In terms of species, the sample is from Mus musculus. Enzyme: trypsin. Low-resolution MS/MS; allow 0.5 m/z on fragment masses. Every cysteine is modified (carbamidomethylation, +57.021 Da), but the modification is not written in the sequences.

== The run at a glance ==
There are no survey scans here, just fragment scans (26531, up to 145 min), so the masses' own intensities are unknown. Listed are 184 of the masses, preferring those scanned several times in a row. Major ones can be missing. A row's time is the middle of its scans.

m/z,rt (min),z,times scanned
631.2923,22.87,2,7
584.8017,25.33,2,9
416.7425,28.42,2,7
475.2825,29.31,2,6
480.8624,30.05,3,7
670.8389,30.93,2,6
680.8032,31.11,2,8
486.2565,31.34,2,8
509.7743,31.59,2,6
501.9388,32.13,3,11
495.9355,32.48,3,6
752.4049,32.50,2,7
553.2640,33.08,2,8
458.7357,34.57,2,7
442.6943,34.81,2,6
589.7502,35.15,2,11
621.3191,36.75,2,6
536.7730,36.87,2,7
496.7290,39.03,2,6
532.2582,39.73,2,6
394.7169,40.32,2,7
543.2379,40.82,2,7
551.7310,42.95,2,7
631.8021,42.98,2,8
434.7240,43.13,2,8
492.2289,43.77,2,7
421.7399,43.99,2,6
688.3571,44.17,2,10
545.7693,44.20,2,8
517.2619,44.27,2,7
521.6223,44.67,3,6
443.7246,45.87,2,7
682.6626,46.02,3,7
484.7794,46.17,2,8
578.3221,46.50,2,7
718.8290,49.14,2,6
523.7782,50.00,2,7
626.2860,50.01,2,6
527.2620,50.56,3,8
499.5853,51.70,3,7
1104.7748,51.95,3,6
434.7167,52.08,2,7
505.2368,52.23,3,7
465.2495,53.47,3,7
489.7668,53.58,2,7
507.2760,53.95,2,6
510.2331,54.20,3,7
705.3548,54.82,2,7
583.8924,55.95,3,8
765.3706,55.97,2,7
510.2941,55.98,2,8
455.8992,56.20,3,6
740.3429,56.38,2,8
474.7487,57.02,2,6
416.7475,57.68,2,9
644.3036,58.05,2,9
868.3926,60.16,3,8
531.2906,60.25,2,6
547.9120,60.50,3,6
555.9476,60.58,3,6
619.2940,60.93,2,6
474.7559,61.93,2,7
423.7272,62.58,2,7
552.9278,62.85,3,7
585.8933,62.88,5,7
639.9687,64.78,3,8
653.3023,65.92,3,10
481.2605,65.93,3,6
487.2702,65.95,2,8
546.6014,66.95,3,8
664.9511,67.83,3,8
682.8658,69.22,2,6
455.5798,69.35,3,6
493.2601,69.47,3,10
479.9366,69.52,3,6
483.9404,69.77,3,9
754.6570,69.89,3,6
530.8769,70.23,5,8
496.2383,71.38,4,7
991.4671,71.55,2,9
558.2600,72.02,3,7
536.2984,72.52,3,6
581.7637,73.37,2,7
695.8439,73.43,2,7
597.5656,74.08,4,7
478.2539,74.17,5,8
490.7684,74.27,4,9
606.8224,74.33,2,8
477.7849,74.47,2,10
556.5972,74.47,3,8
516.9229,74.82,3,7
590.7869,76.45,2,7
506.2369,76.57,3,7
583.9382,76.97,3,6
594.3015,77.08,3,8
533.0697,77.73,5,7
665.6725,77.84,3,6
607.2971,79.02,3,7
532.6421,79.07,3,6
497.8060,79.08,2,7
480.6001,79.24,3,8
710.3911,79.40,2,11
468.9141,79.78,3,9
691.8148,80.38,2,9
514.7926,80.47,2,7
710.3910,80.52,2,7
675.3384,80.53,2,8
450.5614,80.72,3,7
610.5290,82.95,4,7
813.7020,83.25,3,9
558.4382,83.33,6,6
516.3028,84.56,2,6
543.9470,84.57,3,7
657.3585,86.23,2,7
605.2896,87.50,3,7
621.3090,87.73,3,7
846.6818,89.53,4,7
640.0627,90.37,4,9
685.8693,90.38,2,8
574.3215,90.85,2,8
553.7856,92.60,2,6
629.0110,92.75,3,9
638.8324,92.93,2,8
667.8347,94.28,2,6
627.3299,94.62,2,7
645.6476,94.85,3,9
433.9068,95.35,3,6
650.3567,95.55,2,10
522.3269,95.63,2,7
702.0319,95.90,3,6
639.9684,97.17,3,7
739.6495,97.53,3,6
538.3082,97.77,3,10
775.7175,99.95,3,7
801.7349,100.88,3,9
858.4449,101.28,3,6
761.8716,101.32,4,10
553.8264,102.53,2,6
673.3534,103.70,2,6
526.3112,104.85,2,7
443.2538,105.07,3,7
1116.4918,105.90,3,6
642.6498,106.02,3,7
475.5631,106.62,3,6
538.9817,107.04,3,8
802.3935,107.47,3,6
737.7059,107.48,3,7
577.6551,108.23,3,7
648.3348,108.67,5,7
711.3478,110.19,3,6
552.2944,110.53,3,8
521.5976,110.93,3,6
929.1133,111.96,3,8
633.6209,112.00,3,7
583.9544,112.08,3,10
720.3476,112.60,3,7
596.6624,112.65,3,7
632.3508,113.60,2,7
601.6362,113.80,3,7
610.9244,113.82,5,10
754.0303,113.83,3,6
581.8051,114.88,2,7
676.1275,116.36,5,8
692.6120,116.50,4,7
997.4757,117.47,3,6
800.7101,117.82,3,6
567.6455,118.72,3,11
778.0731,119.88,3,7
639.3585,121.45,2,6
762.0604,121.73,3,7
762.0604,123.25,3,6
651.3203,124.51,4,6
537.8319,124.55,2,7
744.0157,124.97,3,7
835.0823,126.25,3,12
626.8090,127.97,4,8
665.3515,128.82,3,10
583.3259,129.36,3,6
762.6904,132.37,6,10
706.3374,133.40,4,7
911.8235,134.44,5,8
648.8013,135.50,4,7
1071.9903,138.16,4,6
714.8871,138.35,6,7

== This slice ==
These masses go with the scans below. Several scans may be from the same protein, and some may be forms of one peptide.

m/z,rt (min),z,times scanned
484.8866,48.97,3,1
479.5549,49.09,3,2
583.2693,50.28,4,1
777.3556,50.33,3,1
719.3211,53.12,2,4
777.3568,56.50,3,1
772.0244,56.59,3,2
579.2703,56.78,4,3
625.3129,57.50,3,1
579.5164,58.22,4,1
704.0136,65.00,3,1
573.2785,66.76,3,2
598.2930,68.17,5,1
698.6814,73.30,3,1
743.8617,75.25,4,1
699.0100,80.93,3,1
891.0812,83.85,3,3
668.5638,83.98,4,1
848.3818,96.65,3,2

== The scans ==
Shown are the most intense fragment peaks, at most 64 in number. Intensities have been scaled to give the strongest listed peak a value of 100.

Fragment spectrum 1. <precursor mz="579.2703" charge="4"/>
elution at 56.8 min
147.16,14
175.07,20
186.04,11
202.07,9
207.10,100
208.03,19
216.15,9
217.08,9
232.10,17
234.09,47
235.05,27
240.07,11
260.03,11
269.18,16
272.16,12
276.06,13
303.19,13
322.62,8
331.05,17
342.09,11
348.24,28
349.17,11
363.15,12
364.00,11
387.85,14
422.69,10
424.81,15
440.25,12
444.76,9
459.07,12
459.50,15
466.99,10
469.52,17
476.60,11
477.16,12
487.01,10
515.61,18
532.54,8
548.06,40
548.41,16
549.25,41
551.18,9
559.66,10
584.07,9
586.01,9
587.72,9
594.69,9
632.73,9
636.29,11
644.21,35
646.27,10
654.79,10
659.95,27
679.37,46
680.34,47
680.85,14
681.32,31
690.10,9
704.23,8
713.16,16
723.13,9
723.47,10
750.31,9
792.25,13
Proposed peptides:
#1 SFQYHSKEQQCVIMAENSK, 0.99
Annotated peaks: y1 at 147.16; y2 at 234.09; y3 at 348.24; y4 at 477.16; y5 at 548.06; y6 at 679.37; y7 at 792.25; b3 at 363.15; b6 at 750.31; a2 at 207.10; b2-H2O or y2-NH3 at 217.08

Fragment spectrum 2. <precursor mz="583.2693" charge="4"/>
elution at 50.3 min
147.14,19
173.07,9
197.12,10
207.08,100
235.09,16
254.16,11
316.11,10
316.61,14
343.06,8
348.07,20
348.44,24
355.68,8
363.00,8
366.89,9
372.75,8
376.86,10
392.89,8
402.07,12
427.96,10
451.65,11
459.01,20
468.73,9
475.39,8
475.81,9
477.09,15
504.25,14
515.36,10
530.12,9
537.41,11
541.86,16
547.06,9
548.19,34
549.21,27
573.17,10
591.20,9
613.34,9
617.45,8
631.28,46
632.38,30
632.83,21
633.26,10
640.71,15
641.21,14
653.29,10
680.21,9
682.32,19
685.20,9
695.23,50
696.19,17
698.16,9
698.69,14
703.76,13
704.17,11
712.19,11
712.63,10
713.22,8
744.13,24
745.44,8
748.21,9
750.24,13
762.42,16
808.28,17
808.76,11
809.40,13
Relative to scan 1, this peptide measures about 16.00 Da heavier. Shared peaks include scan 1's b3, b6, y1, y3, y4 and y5. Moved by the same mass: scan 1's y6 to 695.23, y7 to 808.28.
Proposed peptides:
#1 SFQYHSKEQQCVIM[+15.9949]AENSK, 0.99
Annotated peaks: y1 at 147.14; y3 at 348.07; y4 at 477.09; y5 at 548.19; y6 at 695.23; y7 at 808.28; b2 at 235.09; b3 at 363.00; b6 at 750.24; b8^2 at 504.25; b11^2 at 712.19; a2 at 207.08; y6 isotope at 696.19

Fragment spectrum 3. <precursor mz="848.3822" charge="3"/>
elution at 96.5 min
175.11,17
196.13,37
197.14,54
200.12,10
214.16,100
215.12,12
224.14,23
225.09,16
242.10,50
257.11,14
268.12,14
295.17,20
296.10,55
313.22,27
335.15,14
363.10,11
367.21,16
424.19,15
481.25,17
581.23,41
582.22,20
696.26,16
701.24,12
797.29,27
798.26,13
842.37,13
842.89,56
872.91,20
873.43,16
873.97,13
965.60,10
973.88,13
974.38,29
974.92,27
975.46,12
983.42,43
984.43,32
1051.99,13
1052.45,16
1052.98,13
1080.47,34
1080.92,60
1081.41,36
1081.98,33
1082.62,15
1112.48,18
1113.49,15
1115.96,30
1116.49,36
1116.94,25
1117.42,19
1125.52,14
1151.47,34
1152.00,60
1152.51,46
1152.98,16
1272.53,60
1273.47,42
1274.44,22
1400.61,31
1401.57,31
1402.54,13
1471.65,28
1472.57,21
Proposed peptides:
#1 QLAAGGVSDCLAKCEGETDFVCR, 0.99
Annotated peaks: y1 at 175.11; y2 at 335.15; y4 at 581.23; y5 at 696.26; y6 at 797.29; y8 at 983.42; y9 at 1112.48; y10 at 1272.53; y11 at 1400.61; y12 at 1471.65; y14^2 at 872.91; y16^2 at 974.38; y18^2 at 1051.99; y19^2 at 1080.92; y20^2 at 1115.96; y21^2 at 1151.47; b2 at 242.10; b3 at 313.22; b2-H2O at 224.14; b3-H2O at 295.17; b4-NH3 at 367.21; b5-NH3 at 424.19; b6-NH3 at 481.25; b12-H2O at 1125.52; a2 at 214.16; p-H2O^3 at 842.37; y4 isotope at 582.22; y6 isotope at 798.26; y8 isotope at 984.43; y9 isotope at 1113.49; y10 isotope at 1273.47; y11 isotope at 1401.57; y12 isotope at 1472.57

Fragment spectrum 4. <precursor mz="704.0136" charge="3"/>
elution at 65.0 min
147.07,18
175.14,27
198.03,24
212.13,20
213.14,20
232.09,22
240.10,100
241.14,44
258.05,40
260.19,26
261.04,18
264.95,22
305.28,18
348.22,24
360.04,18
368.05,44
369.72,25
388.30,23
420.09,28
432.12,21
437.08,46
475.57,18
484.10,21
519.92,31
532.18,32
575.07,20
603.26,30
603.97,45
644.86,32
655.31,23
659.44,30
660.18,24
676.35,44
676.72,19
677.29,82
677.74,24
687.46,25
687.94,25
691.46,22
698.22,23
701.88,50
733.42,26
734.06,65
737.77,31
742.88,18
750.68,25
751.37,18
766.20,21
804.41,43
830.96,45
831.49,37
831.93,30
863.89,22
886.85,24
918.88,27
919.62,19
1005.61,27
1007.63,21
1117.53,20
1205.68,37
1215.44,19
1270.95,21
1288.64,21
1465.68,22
Proposed peptides:
#1 EQQCVIM[+15.9949]AENSKTSSIIR, 0.99
Annotated peaks: y1 at 175.14; y5 at 575.07; y6 at 676.35; y7 at 804.41; y9 at 1005.61; y11 at 1205.68; y11^2 at 603.26; y12^2 at 677.29; y13 at 1465.68; y13^2 at 733.42; b2 at 258.05; y10-NH3 at 1117.53; b2-H2O at 240.10; b3-H2O at 368.05; b11-H2O^2 at 644.86; p-H2O^3 at 698.22

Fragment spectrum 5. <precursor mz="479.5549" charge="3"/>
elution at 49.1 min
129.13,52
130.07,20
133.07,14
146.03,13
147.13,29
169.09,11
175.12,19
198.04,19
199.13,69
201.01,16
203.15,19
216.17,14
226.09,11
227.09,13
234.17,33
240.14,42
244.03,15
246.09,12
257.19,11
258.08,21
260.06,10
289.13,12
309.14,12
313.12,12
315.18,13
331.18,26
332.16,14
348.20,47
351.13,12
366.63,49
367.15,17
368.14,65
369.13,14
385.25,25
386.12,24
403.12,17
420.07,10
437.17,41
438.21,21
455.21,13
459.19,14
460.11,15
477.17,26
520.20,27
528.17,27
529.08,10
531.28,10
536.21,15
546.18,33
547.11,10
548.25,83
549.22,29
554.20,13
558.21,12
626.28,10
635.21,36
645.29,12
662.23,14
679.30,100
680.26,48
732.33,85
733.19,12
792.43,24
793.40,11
Compared with scan 1, this peptide measures about 877.41 Da lighter. Recurring here: that scan's y1, y2, y3, y4, y5, y6 and y7.
Proposed peptides:
#1 EQQCVIMAENSK, 0.99
Annotated peaks: y1 at 147.13; y2 at 234.17; y3 at 348.20; y4 at 477.17; y5 at 548.25; y6 at 679.30; y7 at 792.43; b2 at 258.08; b4 at 546.18; b5 at 645.29; y1-H2O at 129.13; y2-H2O at 216.17; y4-H2O at 459.19; y5-NH3 at 531.28; b2-H2O at 240.14; b3-H2O at 368.14; b4-H2O at 528.17; y3-NH3 or y6-H2O^2 at 331.18; b4-H2O isotope at 529.08; b4 isotope at 547.11; y5 isotope at 549.22; y6 isotope at 680.26; y7 isotope at 793.40

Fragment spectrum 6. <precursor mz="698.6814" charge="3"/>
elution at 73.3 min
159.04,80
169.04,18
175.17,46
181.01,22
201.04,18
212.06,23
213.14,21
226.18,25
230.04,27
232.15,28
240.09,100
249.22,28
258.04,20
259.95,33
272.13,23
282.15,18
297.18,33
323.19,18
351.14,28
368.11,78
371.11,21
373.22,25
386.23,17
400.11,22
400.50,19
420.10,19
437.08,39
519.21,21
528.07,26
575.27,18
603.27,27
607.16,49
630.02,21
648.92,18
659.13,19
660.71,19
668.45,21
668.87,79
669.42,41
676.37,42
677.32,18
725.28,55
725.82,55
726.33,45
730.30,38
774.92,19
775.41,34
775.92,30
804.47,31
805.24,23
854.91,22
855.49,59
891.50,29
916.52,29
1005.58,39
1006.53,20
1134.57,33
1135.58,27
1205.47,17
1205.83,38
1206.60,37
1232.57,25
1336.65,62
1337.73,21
Compared with scan 4, the neutral mass is about 16.00 Da lighter. Recurring here: that scan's b2, y1, y5, y6, y7, y9 and y11^2. Shifted by that mass, divided by the ion's charge: scan 4's y12^2 to 668.87, y13^2 to 725.28.
Proposed peptides:
#1 EQQCVIMAENSKTSSIIR, 0.99
Annotated peaks: y1 at 175.17; y3^2 at 201.04; y5 at 575.27; y6 at 676.37; y7 at 804.47; y8 at 891.50; y9 at 1005.58; y10 at 1134.57; y11^2 at 603.27; y12 at 1336.65; y12^2 at 668.87; y13^2 at 725.28; y14^2 at 775.41; y15^2 at 854.91; b2 at 258.04; b3 at 386.23; b5^2 at 323.19; b2-H2O at 240.09; b3-H2O at 368.11; b4-H2O at 528.07; a2 at 230.04; y6 isotope at 677.32; y9 isotope at 1006.53; y10 isotope at 1135.58; y12 isotope at 1337.73

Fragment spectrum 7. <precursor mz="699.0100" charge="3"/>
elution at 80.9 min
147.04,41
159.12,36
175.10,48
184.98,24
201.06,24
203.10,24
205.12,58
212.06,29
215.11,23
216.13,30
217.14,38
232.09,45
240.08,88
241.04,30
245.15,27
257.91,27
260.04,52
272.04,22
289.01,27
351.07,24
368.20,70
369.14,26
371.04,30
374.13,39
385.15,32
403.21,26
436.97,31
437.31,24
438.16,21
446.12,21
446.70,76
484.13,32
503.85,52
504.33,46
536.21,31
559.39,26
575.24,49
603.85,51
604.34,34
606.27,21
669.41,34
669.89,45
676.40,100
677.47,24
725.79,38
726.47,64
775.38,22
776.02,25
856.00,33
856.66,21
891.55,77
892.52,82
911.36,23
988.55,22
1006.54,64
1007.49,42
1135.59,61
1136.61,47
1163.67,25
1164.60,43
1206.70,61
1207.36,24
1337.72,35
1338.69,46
Relative to scan 6, the neutral mass is about 0.99 Da heavier. Recurring here: that scan's y1, y3^2, y5, y6, y8 and y14^2.
Proposed peptides:
#1 EQQCVIMAEN[+0.9840]SKTSSIIR, 0.95
Annotated peaks: y1 at 175.10; y3^2 at 201.06; y4^2 at 245.15; y5 at 575.24; y6 at 676.40; y8 at 891.55; y9 at 1006.54; y9^2 at 503.85; y10 at 1135.59; y11 at 1206.70; y11^2 at 603.85; y12 at 1337.72; y12^2 at 669.41; y13^2 at 725.79; y14^2 at 775.38; y9-H2O at 988.55; y10-H2O^2 at 559.39; b2-H2O at 240.08; b3-H2O at 368.20; b9-H2O^2 at 536.21; y11^3 or y7^2 at 403.21; y6 isotope at 677.47; y9 isotope at 1007.49; y10 isotope at 1136.61

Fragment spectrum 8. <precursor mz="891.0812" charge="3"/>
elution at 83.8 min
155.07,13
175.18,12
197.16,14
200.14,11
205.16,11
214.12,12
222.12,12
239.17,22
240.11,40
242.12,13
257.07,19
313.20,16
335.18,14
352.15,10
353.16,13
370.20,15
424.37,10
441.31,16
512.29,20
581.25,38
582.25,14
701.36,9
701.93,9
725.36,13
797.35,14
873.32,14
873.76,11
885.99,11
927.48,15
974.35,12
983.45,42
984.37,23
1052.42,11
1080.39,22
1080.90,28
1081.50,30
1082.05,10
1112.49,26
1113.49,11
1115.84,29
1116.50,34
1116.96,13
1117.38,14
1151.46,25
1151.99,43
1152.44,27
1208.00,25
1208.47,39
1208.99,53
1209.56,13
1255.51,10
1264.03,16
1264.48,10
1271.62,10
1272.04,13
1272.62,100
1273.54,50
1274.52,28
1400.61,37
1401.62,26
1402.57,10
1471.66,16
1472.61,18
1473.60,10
Against scan 3, this peptide measures about 128.10 Da heavier. The peaks in common include scan 3's y6, y8, y9, y11, y12, y16^2, y18^2 and y19^2. Moved by the same mass: scan 3's b2 to 370.20 (b3 here), b3 to 441.31 (b4 here).
Proposed peptides:
#1 KQLAAGGVSDCLAKCEGETDFVCR, 0.99
Annotated peaks: y1 at 175.18; y2 at 335.18; y4 at 581.25; y6 at 797.35; y8 at 983.45; y9 at 1112.49; y11 at 1400.61; y12 at 1471.66; y16^2 at 974.35; y18^2 at 1052.42; y18^3 at 701.93; y19^2 at 1080.90; y21^2 at 1151.99; y22^2 at 1208.47; y23^2 at 1272.04; b3 at 370.20; b4 at 441.31; b5 at 512.29; b8 at 725.36; b10 at 927.48; b13 at 1271.62; b17^2 at 873.76; y10-NH3 at 1255.51; b2-H2O at 239.17; b2-NH3 at 240.11; b3-H2O at 352.15; b3-NH3 at 353.16; b2 or b5^2 at 257.07; y4 isotope at 582.25; y8 isotope at 984.37; y9 isotope at 1113.49; y11 isotope at 1401.62; y12 isotope at 1472.61

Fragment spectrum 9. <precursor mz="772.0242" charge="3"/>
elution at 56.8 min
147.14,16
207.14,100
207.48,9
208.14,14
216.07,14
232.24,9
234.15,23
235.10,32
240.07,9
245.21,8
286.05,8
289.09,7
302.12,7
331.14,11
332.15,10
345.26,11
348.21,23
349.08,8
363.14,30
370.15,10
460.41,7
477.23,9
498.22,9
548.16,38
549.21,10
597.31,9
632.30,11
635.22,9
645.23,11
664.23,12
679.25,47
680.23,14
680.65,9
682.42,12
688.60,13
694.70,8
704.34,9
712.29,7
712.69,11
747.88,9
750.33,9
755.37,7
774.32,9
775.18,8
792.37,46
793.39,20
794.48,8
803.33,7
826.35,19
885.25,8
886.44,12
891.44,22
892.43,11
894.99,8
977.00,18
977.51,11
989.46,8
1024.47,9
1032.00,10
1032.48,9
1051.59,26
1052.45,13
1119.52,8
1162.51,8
The same neutral mass as scan 1, in a different charge state and at about the same time. Recurring here: that scan's b6, y1, y2, y3, y4, y5, y6 and y7.
Proposed peptides:
#1 SFQYHSKEQQCVIMAENSK, 0.99
Annotated peaks: y1 at 147.14; y2 at 234.15; y3 at 348.21; y4 at 477.23; y5 at 548.16; y6 at 679.25; y7 at 792.37; y8 at 891.44; y9 at 1051.59; y14^2 at 826.35; y15^2 at 894.99; b2 at 235.10; b3 at 363.14; b6 at 750.33; b10^2 at 632.30; b11^2 at 712.29; y3-NH3 at 331.14; y10-NH3 at 1162.51; b5-H2O at 645.23; b8-H2O at 989.46; a2 at 207.14; a4 at 498.22; y5 isotope at 549.21; y6 isotope at 680.23; y7 isotope at 793.39; y8 isotope at 892.43; y9 isotope at 1052.45

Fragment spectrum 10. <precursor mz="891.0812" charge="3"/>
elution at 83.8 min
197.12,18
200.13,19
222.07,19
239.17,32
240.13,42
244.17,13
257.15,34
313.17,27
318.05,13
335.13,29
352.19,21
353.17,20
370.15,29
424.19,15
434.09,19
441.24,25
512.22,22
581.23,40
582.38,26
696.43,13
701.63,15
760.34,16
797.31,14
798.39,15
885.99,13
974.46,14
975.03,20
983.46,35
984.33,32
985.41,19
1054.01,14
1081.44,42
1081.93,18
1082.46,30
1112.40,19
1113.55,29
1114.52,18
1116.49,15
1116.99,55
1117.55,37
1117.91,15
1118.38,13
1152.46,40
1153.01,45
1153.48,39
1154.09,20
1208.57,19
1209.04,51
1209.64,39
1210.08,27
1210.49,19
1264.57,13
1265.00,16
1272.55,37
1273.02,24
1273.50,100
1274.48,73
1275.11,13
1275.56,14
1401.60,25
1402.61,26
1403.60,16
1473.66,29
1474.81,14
Same precursor as scan 8 and at about the same time. The peaks in common include scan 8's b4, b5, y2, y4, y6, y8, y9 and y18^3.
Proposed peptides:
#1 KQLAAGGVSDCLAKCEGETDFVCR, 0.99
Annotated peaks: y2 at 335.13; y3 at 434.09; y4 at 581.23; y5 at 696.43; y6 at 797.31; y8 at 983.46; y9 at 1112.40; y10 at 1272.55; y18^3 at 701.63; b2 at 257.15; b3 at 370.15; b4 at 441.24; b5 at 512.22; b2-H2O at 239.17; b2-NH3 at 240.13; b3-H2O at 352.19; b4-NH3 at 424.19

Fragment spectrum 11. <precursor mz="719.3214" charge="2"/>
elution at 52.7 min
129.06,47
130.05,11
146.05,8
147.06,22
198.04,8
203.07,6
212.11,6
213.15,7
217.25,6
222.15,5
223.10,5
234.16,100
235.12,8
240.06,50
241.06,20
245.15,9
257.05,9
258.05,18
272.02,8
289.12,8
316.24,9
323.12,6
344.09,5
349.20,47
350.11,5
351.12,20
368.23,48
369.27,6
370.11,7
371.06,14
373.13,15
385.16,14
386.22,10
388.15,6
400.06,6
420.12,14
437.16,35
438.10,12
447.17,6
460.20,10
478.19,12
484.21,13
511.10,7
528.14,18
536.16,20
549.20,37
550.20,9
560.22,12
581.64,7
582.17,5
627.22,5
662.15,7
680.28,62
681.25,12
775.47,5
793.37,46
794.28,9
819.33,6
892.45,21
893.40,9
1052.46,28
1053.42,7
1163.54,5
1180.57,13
Against scan 5, this peptide measures about 0.99 Da heavier. The peaks in common include scan 5's b2, y1 and y2.
Proposed peptides:
#1 EQQCVIMAEN[+0.9840]SK, 0.98
Annotated peaks: y1 at 147.06; y2 at 234.16; y3 at 349.20; y4 at 478.19; y5 at 549.20; y6 at 680.28; y7 at 793.37; y8 at 892.45; y9 at 1052.46; y10 at 1180.57; b2 at 258.05; y1-H2O at 129.06; y2-NH3 at 217.25; y4-H2O at 460.20; y7-H2O at 775.47; y7-H2O^2 at 388.15; y10-NH3 at 1163.54; b2-H2O at 240.06; b3-H2O at 368.23; b4-H2O at 528.14; b5-H2O at 627.22; y3 isotope at 350.11; y5 isotope at 550.20; y6 isotope at 681.25; y7 isotope at 794.28; y8 isotope at 893.40; y9 isotope at 1053.42

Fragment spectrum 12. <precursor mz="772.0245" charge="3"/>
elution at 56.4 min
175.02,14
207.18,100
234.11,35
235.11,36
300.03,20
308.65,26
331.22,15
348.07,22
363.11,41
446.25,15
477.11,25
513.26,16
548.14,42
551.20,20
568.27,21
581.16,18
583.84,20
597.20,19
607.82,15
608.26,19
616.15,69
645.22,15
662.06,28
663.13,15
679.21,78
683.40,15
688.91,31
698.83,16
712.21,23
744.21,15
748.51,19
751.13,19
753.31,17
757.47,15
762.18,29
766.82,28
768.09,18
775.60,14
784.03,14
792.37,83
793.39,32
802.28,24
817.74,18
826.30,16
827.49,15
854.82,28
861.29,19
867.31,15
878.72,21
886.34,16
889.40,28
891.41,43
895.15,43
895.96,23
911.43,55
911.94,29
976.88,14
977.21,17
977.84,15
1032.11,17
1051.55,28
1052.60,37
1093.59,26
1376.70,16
The same neutral mass as scan 1, in a different charge state and at about the same time. Shared peaks include that scan's b3, y2, y3, y4, y5, y6 and y7.
Proposed peptides:
#1 SFQYHSKEQQCVIMAENSK, 0.99
Annotated peaks: y2 at 234.11; y3 at 348.07; y4 at 477.11; y5 at 548.14; y6 at 679.21; y7 at 792.37; y8 at 891.41; y8^2 at 446.25; y9 at 1051.55; y14^2 at 826.30; y15^2 at 895.15; y15^3 at 597.20; y16^2 at 976.88; b2 at 235.11; b3 at 363.11; b9^2 at 568.27; b11^2 at 712.21; b12^2 at 762.18; b7-NH3 at 861.29; a2 at 207.18; b5-H2O or y11-H2O^2 at 645.22; y7 isotope at 793.39

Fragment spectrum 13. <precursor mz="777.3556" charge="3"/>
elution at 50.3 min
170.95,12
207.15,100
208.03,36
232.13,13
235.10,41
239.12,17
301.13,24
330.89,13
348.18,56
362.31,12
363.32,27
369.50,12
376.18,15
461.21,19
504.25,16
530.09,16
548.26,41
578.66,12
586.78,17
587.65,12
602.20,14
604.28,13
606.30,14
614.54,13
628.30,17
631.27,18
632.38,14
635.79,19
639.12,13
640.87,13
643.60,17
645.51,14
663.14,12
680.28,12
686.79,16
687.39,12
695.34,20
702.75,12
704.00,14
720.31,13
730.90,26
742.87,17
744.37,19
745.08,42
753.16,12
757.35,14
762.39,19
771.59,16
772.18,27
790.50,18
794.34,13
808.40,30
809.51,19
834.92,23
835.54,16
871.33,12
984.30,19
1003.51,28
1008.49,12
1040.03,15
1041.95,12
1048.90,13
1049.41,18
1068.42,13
The same neutral mass as scan 2, at another charge and at about the same time. The peaks in common include scan 2's b2, b8^2, y3, y5, y6 and y7.
Proposed peptides:
#1 SFQYHSKEQQCVIM[+15.9949]AENSK, 0.99
Annotated peaks: y3 at 348.18; y4^2 at 239.12; y5 at 548.26; y6 at 695.34; y7 at 808.40; b2 at 235.10; b8^2 at 504.25; a2 at 207.15; b17^2 or y17^2 at 1048.90; p-H2O^3 at 771.59; y7 isotope at 809.51

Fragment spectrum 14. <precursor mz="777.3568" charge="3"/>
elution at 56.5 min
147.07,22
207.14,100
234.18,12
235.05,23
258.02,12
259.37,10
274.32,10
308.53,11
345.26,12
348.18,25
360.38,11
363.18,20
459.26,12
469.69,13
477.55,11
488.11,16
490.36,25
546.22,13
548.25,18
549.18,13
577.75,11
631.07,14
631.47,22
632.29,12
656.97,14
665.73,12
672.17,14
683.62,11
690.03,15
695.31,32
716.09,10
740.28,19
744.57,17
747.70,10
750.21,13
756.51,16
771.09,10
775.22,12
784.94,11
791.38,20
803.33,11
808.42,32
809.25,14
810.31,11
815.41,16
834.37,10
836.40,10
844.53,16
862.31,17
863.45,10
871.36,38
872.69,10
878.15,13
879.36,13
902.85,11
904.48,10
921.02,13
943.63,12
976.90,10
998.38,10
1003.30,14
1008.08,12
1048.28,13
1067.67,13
Same neutral mass as scan 2, at another charge, but 6 min later. Recurring here: scan 2's b2, b3, y1, y3, y5, y6 and y7.
Proposed peptides:
#1 SFQYHSKEQQCVIM[+15.9949]AENSK, 0.99
Annotated peaks: y1 at 147.07; y2 at 234.18; y3 at 348.18; y5 at 548.25; y6 at 695.31; y7 at 808.42; y14^2 at 834.37; y15^2 at 902.85; b2 at 235.05; b3 at 363.18; a2 at 207.14; y7 isotope at 809.25

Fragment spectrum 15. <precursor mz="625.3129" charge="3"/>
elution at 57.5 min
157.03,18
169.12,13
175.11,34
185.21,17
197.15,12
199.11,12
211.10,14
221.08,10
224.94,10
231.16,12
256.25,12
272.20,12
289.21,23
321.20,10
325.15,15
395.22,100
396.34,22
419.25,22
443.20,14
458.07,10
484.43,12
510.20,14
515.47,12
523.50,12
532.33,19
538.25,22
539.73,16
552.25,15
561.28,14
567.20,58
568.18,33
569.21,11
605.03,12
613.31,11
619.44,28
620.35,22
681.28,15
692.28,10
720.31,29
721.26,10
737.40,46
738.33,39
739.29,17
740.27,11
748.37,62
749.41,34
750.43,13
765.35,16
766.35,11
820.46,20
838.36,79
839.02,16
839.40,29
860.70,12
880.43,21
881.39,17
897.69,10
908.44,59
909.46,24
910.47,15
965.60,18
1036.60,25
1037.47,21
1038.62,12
Proposed peptides:
#1 RVYLSECKTGIGN[+0.9840]GYR, 0.99
Annotated peaks: y1 at 175.11; y3 at 395.22; y4 at 510.20; y5 at 567.20; y7 at 737.40; y8 at 838.36; b2 at 256.25; b3 at 419.25; b4 at 532.33; b6 at 748.37; b7 at 908.44; b8 at 1036.60; y2-NH3 at 321.20; a7 at 880.43; y3 isotope at 396.34; b6 isotope at 749.41; b7 isotope at 909.46

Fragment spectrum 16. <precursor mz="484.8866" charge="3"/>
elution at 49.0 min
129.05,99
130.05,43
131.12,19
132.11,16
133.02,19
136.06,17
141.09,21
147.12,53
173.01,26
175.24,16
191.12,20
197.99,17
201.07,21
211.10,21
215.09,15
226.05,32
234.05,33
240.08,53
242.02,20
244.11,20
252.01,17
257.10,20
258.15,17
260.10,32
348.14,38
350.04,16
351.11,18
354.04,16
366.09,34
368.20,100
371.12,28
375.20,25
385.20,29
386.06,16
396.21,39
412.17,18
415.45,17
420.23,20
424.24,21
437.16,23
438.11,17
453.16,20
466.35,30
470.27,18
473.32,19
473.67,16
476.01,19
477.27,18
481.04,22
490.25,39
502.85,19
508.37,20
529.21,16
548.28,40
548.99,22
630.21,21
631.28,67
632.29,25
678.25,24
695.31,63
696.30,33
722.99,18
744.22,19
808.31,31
Compared with scan 5, this peptide measures about 16.00 Da heavier. Recurring here: scan 5's y1, y2, y3, y4 and y5. Moved by the same mass: that scan's y6 to 695.31, y7 to 808.31.
Proposed peptides:
#1 EQQCVIM[+15.9949]AENSK, 0.99
Annotated peaks: y1 at 147.12; y2 at 234.05; y3 at 348.14; y4 at 477.27; y5 at 548.28; y6 at 695.31; y7 at 808.31; b7^2 at 453.16; y1-H2O at 129.05; b2-H2O at 240.08; y6 isotope at 696.30

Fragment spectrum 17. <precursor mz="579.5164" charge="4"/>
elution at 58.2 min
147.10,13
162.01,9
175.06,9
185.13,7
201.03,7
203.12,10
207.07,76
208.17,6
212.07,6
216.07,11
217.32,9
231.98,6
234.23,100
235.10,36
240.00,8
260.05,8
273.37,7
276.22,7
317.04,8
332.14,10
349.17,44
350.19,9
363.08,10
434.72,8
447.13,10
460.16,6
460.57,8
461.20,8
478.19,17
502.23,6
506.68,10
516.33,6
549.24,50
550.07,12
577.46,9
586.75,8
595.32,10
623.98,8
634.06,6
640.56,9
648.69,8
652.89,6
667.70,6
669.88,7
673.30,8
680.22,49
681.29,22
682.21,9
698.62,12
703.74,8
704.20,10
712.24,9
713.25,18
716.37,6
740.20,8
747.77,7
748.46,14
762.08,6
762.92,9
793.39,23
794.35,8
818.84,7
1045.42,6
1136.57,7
Compared with scan 1, the neutral mass is about 0.98 Da heavier. Recurring here: scan 1's b3, y1 and y2.
Proposed peptides:
#1 SFQYHSKEQQCVIMAEN[+0.9840]SK, 0.99
Annotated peaks: y1 at 147.10; y2 at 234.23; y3 at 349.17; y3^2 at 175.06; y4 at 478.19; y5 at 549.24; y6 at 680.22; y7 at 793.39; b3 at 363.08; b11^2 at 712.24; b12^2 at 762.08; y2-H2O at 216.07; y4-H2O at 460.16; y4-NH3 at 461.20; a2 at 207.07; y3-NH3 or b5^2 at 332.14; b11-NH3^2 or b11-H2O^2 at 703.74; y3 isotope at 350.19; y5 isotope at 550.07; y6 isotope at 681.29; y7 isotope at 794.35

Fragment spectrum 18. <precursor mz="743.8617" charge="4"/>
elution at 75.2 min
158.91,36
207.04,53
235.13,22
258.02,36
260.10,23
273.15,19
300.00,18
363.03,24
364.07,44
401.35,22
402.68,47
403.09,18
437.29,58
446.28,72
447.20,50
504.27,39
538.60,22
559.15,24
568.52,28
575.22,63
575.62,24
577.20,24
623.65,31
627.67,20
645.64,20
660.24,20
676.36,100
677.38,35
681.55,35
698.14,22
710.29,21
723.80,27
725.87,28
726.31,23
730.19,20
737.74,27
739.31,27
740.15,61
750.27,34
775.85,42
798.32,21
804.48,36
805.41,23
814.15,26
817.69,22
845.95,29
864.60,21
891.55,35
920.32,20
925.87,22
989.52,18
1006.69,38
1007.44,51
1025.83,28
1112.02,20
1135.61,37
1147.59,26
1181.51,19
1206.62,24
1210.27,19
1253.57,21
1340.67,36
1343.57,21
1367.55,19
Against scan 17, this peptide measures about 657.38 Da heavier. The peaks in common include scan 17's b3. Moved by the same mass: scan 17's y1 to 804.48 (y7 here), y2 to 891.55 (y8 here), y3 to 1006.69 (y9 here), y4 to 1135.61 (y10 here), y5 to 1206.62 (y11 here).
Proposed peptides:
#1 SFQYHSKEQQCVIMAEN[+0.9840]SKTSSIIR, 0.98
Annotated peaks: y3 at 401.35; y5 at 575.22; y6 at 676.36; y7 at 804.48; y7^2 at 402.68; y8 at 891.55; y8^2 at 446.28; y9 at 1006.69; y10 at 1135.61; y11 at 1206.62; y13^2 at 725.87; y14^2 at 775.85; y19^2 at 1112.02; b2 at 235.13; b3 at 363.03; b6 at 750.27; b8 at 1007.44; b18^3 at 723.80; b23^2 at 1343.57; a2 at 207.04; b8^2 or y9^2 at 504.27; y10^2 or b9^2 at 568.52; y9-NH3 or b8-H2O at 989.52; p-H2O^4 at 739.31; y6 isotope at 677.38; y7 isotope at 805.41

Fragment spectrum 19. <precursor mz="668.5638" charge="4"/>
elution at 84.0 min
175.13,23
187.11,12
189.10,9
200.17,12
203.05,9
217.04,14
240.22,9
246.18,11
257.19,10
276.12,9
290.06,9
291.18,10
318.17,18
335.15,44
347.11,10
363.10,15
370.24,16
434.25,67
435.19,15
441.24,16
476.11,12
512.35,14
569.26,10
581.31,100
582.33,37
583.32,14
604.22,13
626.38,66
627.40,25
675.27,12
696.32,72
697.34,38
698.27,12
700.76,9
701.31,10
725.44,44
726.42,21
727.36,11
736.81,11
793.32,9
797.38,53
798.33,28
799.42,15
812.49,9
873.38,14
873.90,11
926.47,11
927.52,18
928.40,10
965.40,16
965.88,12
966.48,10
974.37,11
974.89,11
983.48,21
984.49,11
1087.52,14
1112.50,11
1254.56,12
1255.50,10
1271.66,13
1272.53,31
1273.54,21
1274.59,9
Same neutral mass as scan 8, in a different charge state and at about the same time. Shared peaks include scan 8's b17^2, y1, y2, y4, y6, y8, y9 and y16^2.
Proposed peptides:
#1 KQLAAGGVSDCLAKCEGETDFVCR, 0.99
Annotated peaks: y1 at 175.13; y2 at 335.15; y3 at 434.25; y4 at 581.31; y4^2 at 291.18; y5 at 696.32; y6 at 797.38; y7 at 926.47; y8 at 983.48; y9 at 1112.50; y10 at 1272.53; y12^2 at 736.81; y16^2 at 974.37; b2 at 257.19; b3 at 370.24; b4 at 441.24; b5 at 512.35; b6 at 569.26; b7 at 626.38; b8 at 725.44; b9 at 812.49; b10 at 927.52; b11 at 1087.52; b13 at 1271.66; b17^2 at 873.90; y2-NH3 at 318.17; b14^2 or y11^2 at 700.76; y3 isotope at 435.19; y4 isotope at 582.33; b7 isotope at 627.40; y5 isotope at 697.34; b8 isotope at 726.42; y6 isotope at 798.33; b10 isotope at 928.40; y8 isotope at 984.49; y10 isotope at 1273.54

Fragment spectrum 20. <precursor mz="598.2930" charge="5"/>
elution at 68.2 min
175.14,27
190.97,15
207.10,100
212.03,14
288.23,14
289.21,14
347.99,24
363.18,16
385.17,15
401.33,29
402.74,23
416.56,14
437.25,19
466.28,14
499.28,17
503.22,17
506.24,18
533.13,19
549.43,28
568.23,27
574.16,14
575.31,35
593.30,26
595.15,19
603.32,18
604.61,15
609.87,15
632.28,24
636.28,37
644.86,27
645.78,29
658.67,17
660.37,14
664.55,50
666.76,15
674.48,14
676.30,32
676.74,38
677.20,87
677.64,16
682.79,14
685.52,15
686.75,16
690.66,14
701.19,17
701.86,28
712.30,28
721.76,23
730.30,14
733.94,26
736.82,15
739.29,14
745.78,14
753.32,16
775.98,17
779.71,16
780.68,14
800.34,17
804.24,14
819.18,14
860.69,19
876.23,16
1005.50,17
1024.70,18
Relative to scan 2, this peptide measures about 657.38 Da heavier. Recurring here: scan 2's b3 and b11^2. Moved by the same mass: scan 2's y3 to 1005.50 (y9 here).
Proposed peptides:
#1 SFQYHSKEQQCVIM[+15.9949]AENSKTSSIIR, 0.99
Annotated peaks: y1 at 175.14; y2 at 288.23; y3 at 401.33; y5 at 575.31; y6 at 676.30; y9 at 1005.50; y12^2 at 677.20; b3 at 363.18; b10^2 at 632.28; b11^2 at 712.30; a2 at 207.10; b9^2 or y10^2 at 568.23

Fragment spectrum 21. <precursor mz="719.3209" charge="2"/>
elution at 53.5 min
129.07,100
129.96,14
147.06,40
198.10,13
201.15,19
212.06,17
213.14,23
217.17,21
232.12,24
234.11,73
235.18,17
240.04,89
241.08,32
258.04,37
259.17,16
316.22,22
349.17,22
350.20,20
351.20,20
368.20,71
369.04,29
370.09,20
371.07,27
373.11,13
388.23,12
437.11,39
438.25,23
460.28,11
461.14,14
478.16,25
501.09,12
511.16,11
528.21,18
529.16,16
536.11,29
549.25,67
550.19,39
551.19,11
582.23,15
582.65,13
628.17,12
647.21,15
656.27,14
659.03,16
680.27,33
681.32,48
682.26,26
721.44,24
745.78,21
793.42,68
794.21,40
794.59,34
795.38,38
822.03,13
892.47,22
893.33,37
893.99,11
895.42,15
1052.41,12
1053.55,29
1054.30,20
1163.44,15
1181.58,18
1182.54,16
Same precursor as scan 11. Recurring here: that scan's y2, y3, y4, y5, y6, y7, y8 and y9.
Proposed peptides:
#1 EQQCVIMAEN[+0.9840]SK, 0.95
Annotated peaks: y1 at 147.06; y2 at 234.11; y3 at 349.17; y4 at 478.16; y5 at 549.25; y6 at 680.27; y7 at 793.42; y8 at 892.47; y9 at 1052.41; b2 at 258.04; y1-H2O at 129.07; y4-NH3 at 461.14; y10-NH3 at 1163.44; b2-H2O at 240.04; b3-H2O at 368.20; b4-H2O at 528.21; b5-NH3 at 628.17

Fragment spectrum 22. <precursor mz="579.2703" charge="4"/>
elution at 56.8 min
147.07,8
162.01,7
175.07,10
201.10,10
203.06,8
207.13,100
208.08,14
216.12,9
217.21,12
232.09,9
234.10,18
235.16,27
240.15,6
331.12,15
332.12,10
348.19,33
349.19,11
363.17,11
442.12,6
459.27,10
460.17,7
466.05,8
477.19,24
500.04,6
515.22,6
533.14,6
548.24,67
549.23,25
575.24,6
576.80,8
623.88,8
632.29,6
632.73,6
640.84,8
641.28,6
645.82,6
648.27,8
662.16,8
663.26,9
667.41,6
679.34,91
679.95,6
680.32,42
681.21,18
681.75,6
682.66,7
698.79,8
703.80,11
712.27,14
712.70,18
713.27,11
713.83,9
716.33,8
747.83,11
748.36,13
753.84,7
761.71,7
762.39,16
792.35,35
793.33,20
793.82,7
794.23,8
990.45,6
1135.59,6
The same precursor as scan 1 and at about the same time. Recurring here: scan 1's b3, y1, y2, y3, y4, y5, y6 and y7.
Proposed peptides:
#1 SFQYHSKEQQCVIMAENSK, 0.99
Annotated peaks: y1 at 147.07; y2 at 234.10; y3 at 348.19; y4 at 477.19; y5 at 548.24; y6 at 679.34; y7 at 792.35; b2 at 235.16; b3 at 363.17; b5 at 663.26; b9 at 1135.59; b10^2 at 632.73; b11^2 at 712.70; y2-H2O at 216.12; y3-NH3 at 331.12; y4-H2O at 459.27; b8-NH3 at 990.45; a2 at 207.13; b11-NH3^2 or b11-H2O^2 at 703.80; y5 isotope at 549.23; y7 isotope at 793.33

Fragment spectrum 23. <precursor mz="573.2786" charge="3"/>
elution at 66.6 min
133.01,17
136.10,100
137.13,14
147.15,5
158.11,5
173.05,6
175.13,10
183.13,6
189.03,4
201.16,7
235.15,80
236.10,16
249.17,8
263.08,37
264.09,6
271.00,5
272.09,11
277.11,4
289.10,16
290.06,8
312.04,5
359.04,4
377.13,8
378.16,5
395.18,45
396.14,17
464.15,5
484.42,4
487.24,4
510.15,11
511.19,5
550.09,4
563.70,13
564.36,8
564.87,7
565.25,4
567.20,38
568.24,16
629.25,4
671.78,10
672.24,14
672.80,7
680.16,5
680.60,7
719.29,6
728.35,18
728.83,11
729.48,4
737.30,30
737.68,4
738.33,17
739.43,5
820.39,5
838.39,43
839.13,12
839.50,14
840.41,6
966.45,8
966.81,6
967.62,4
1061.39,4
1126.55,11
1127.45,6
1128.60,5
Against scan 15, this peptide measures about 156.10 Da lighter. Shared peaks include that scan's y1, y3, y4, y5, y7 and y8. Moved by the same mass: scan 15's b3 to 263.08 (b2 here).
Proposed peptides:
#1 VYLSECKTGIGN[+0.9840]GYR, 0.98
Annotated peaks: y1 at 175.13; y3 at 395.18; y4 at 510.15; y5 at 567.20; y6 at 680.16; y7 at 737.30; y8 at 838.39; y9 at 966.45; y10 at 1126.55; y10^2 at 563.70; y12^2 at 672.24; y13^2 at 728.35; b2 at 263.08; y1-NH3 at 158.11; y3-H2O at 377.13; y8-H2O at 820.39; a2 at 235.15; imm. Y at 136.10; y3 isotope at 396.14; y4 isotope at 511.19; y5 isotope at 568.24; y10 isotope at 1127.45

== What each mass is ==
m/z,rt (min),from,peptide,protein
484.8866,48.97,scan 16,EQQCVIM[+15.9949]AENSK,Plg
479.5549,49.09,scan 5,EQQCVIMAENSK,Plg
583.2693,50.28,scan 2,SFQYHSKEQQCVIM[+15.9949]AENSK,Plg
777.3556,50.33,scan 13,SFQYHSKEQQCVIM[+15.9949]AENSK,Plg
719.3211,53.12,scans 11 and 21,EQQCVIMAEN[+0.9840]SK,Plg
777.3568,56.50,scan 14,SFQYHSKEQQCVIM[+15.9949]AENSK,Plg
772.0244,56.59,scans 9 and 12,SFQYHSKEQQCVIMAENSK,Plg
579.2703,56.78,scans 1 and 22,SFQYHSKEQQCVIMAENSK,Plg
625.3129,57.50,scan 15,RVYLSECKTGIGN[+0.9840]GYR,Plg
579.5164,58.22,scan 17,SFQYHSKEQQCVIMAEN[+0.9840]SK,Plg
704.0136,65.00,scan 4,EQQCVIM[+15.9949]AENSKTSSIIR,Plg
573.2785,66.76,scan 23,VYLSECKTGIGN[+0.9840]GYR,Plg
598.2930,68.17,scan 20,SFQYHSKEQQCVIM[+15.9949]AENSKTSSIIR,Plg
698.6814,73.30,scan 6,EQQCVIMAENSKTSSIIR,Plg
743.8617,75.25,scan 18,SFQYHSKEQQCVIMAEN[+0.9840]SKTSSIIR,Plg
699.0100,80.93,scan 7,EQQCVIMAEN[+0.9840]SKTSSIIR,Plg
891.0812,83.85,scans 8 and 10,KQLAAGGVSDCLAKCEGETDFVCR,Plg
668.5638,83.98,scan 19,KQLAAGGVSDCLAKCEGETDFVCR,Plg
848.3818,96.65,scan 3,QLAAGGVSDCLAKCEGETDFVCR,Plg

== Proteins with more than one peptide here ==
- Scans 1, 2, 3, 4, 5, 6, 7, 8, 9, 10, 11, 12, 13, 14, 15, 16, 17, 18, 19, 20, 21, 22 and 23: 8 peptides of Plasminogen (Plg, P20918). These scans cover residues 39-87 and 97-112 of its 812 residues.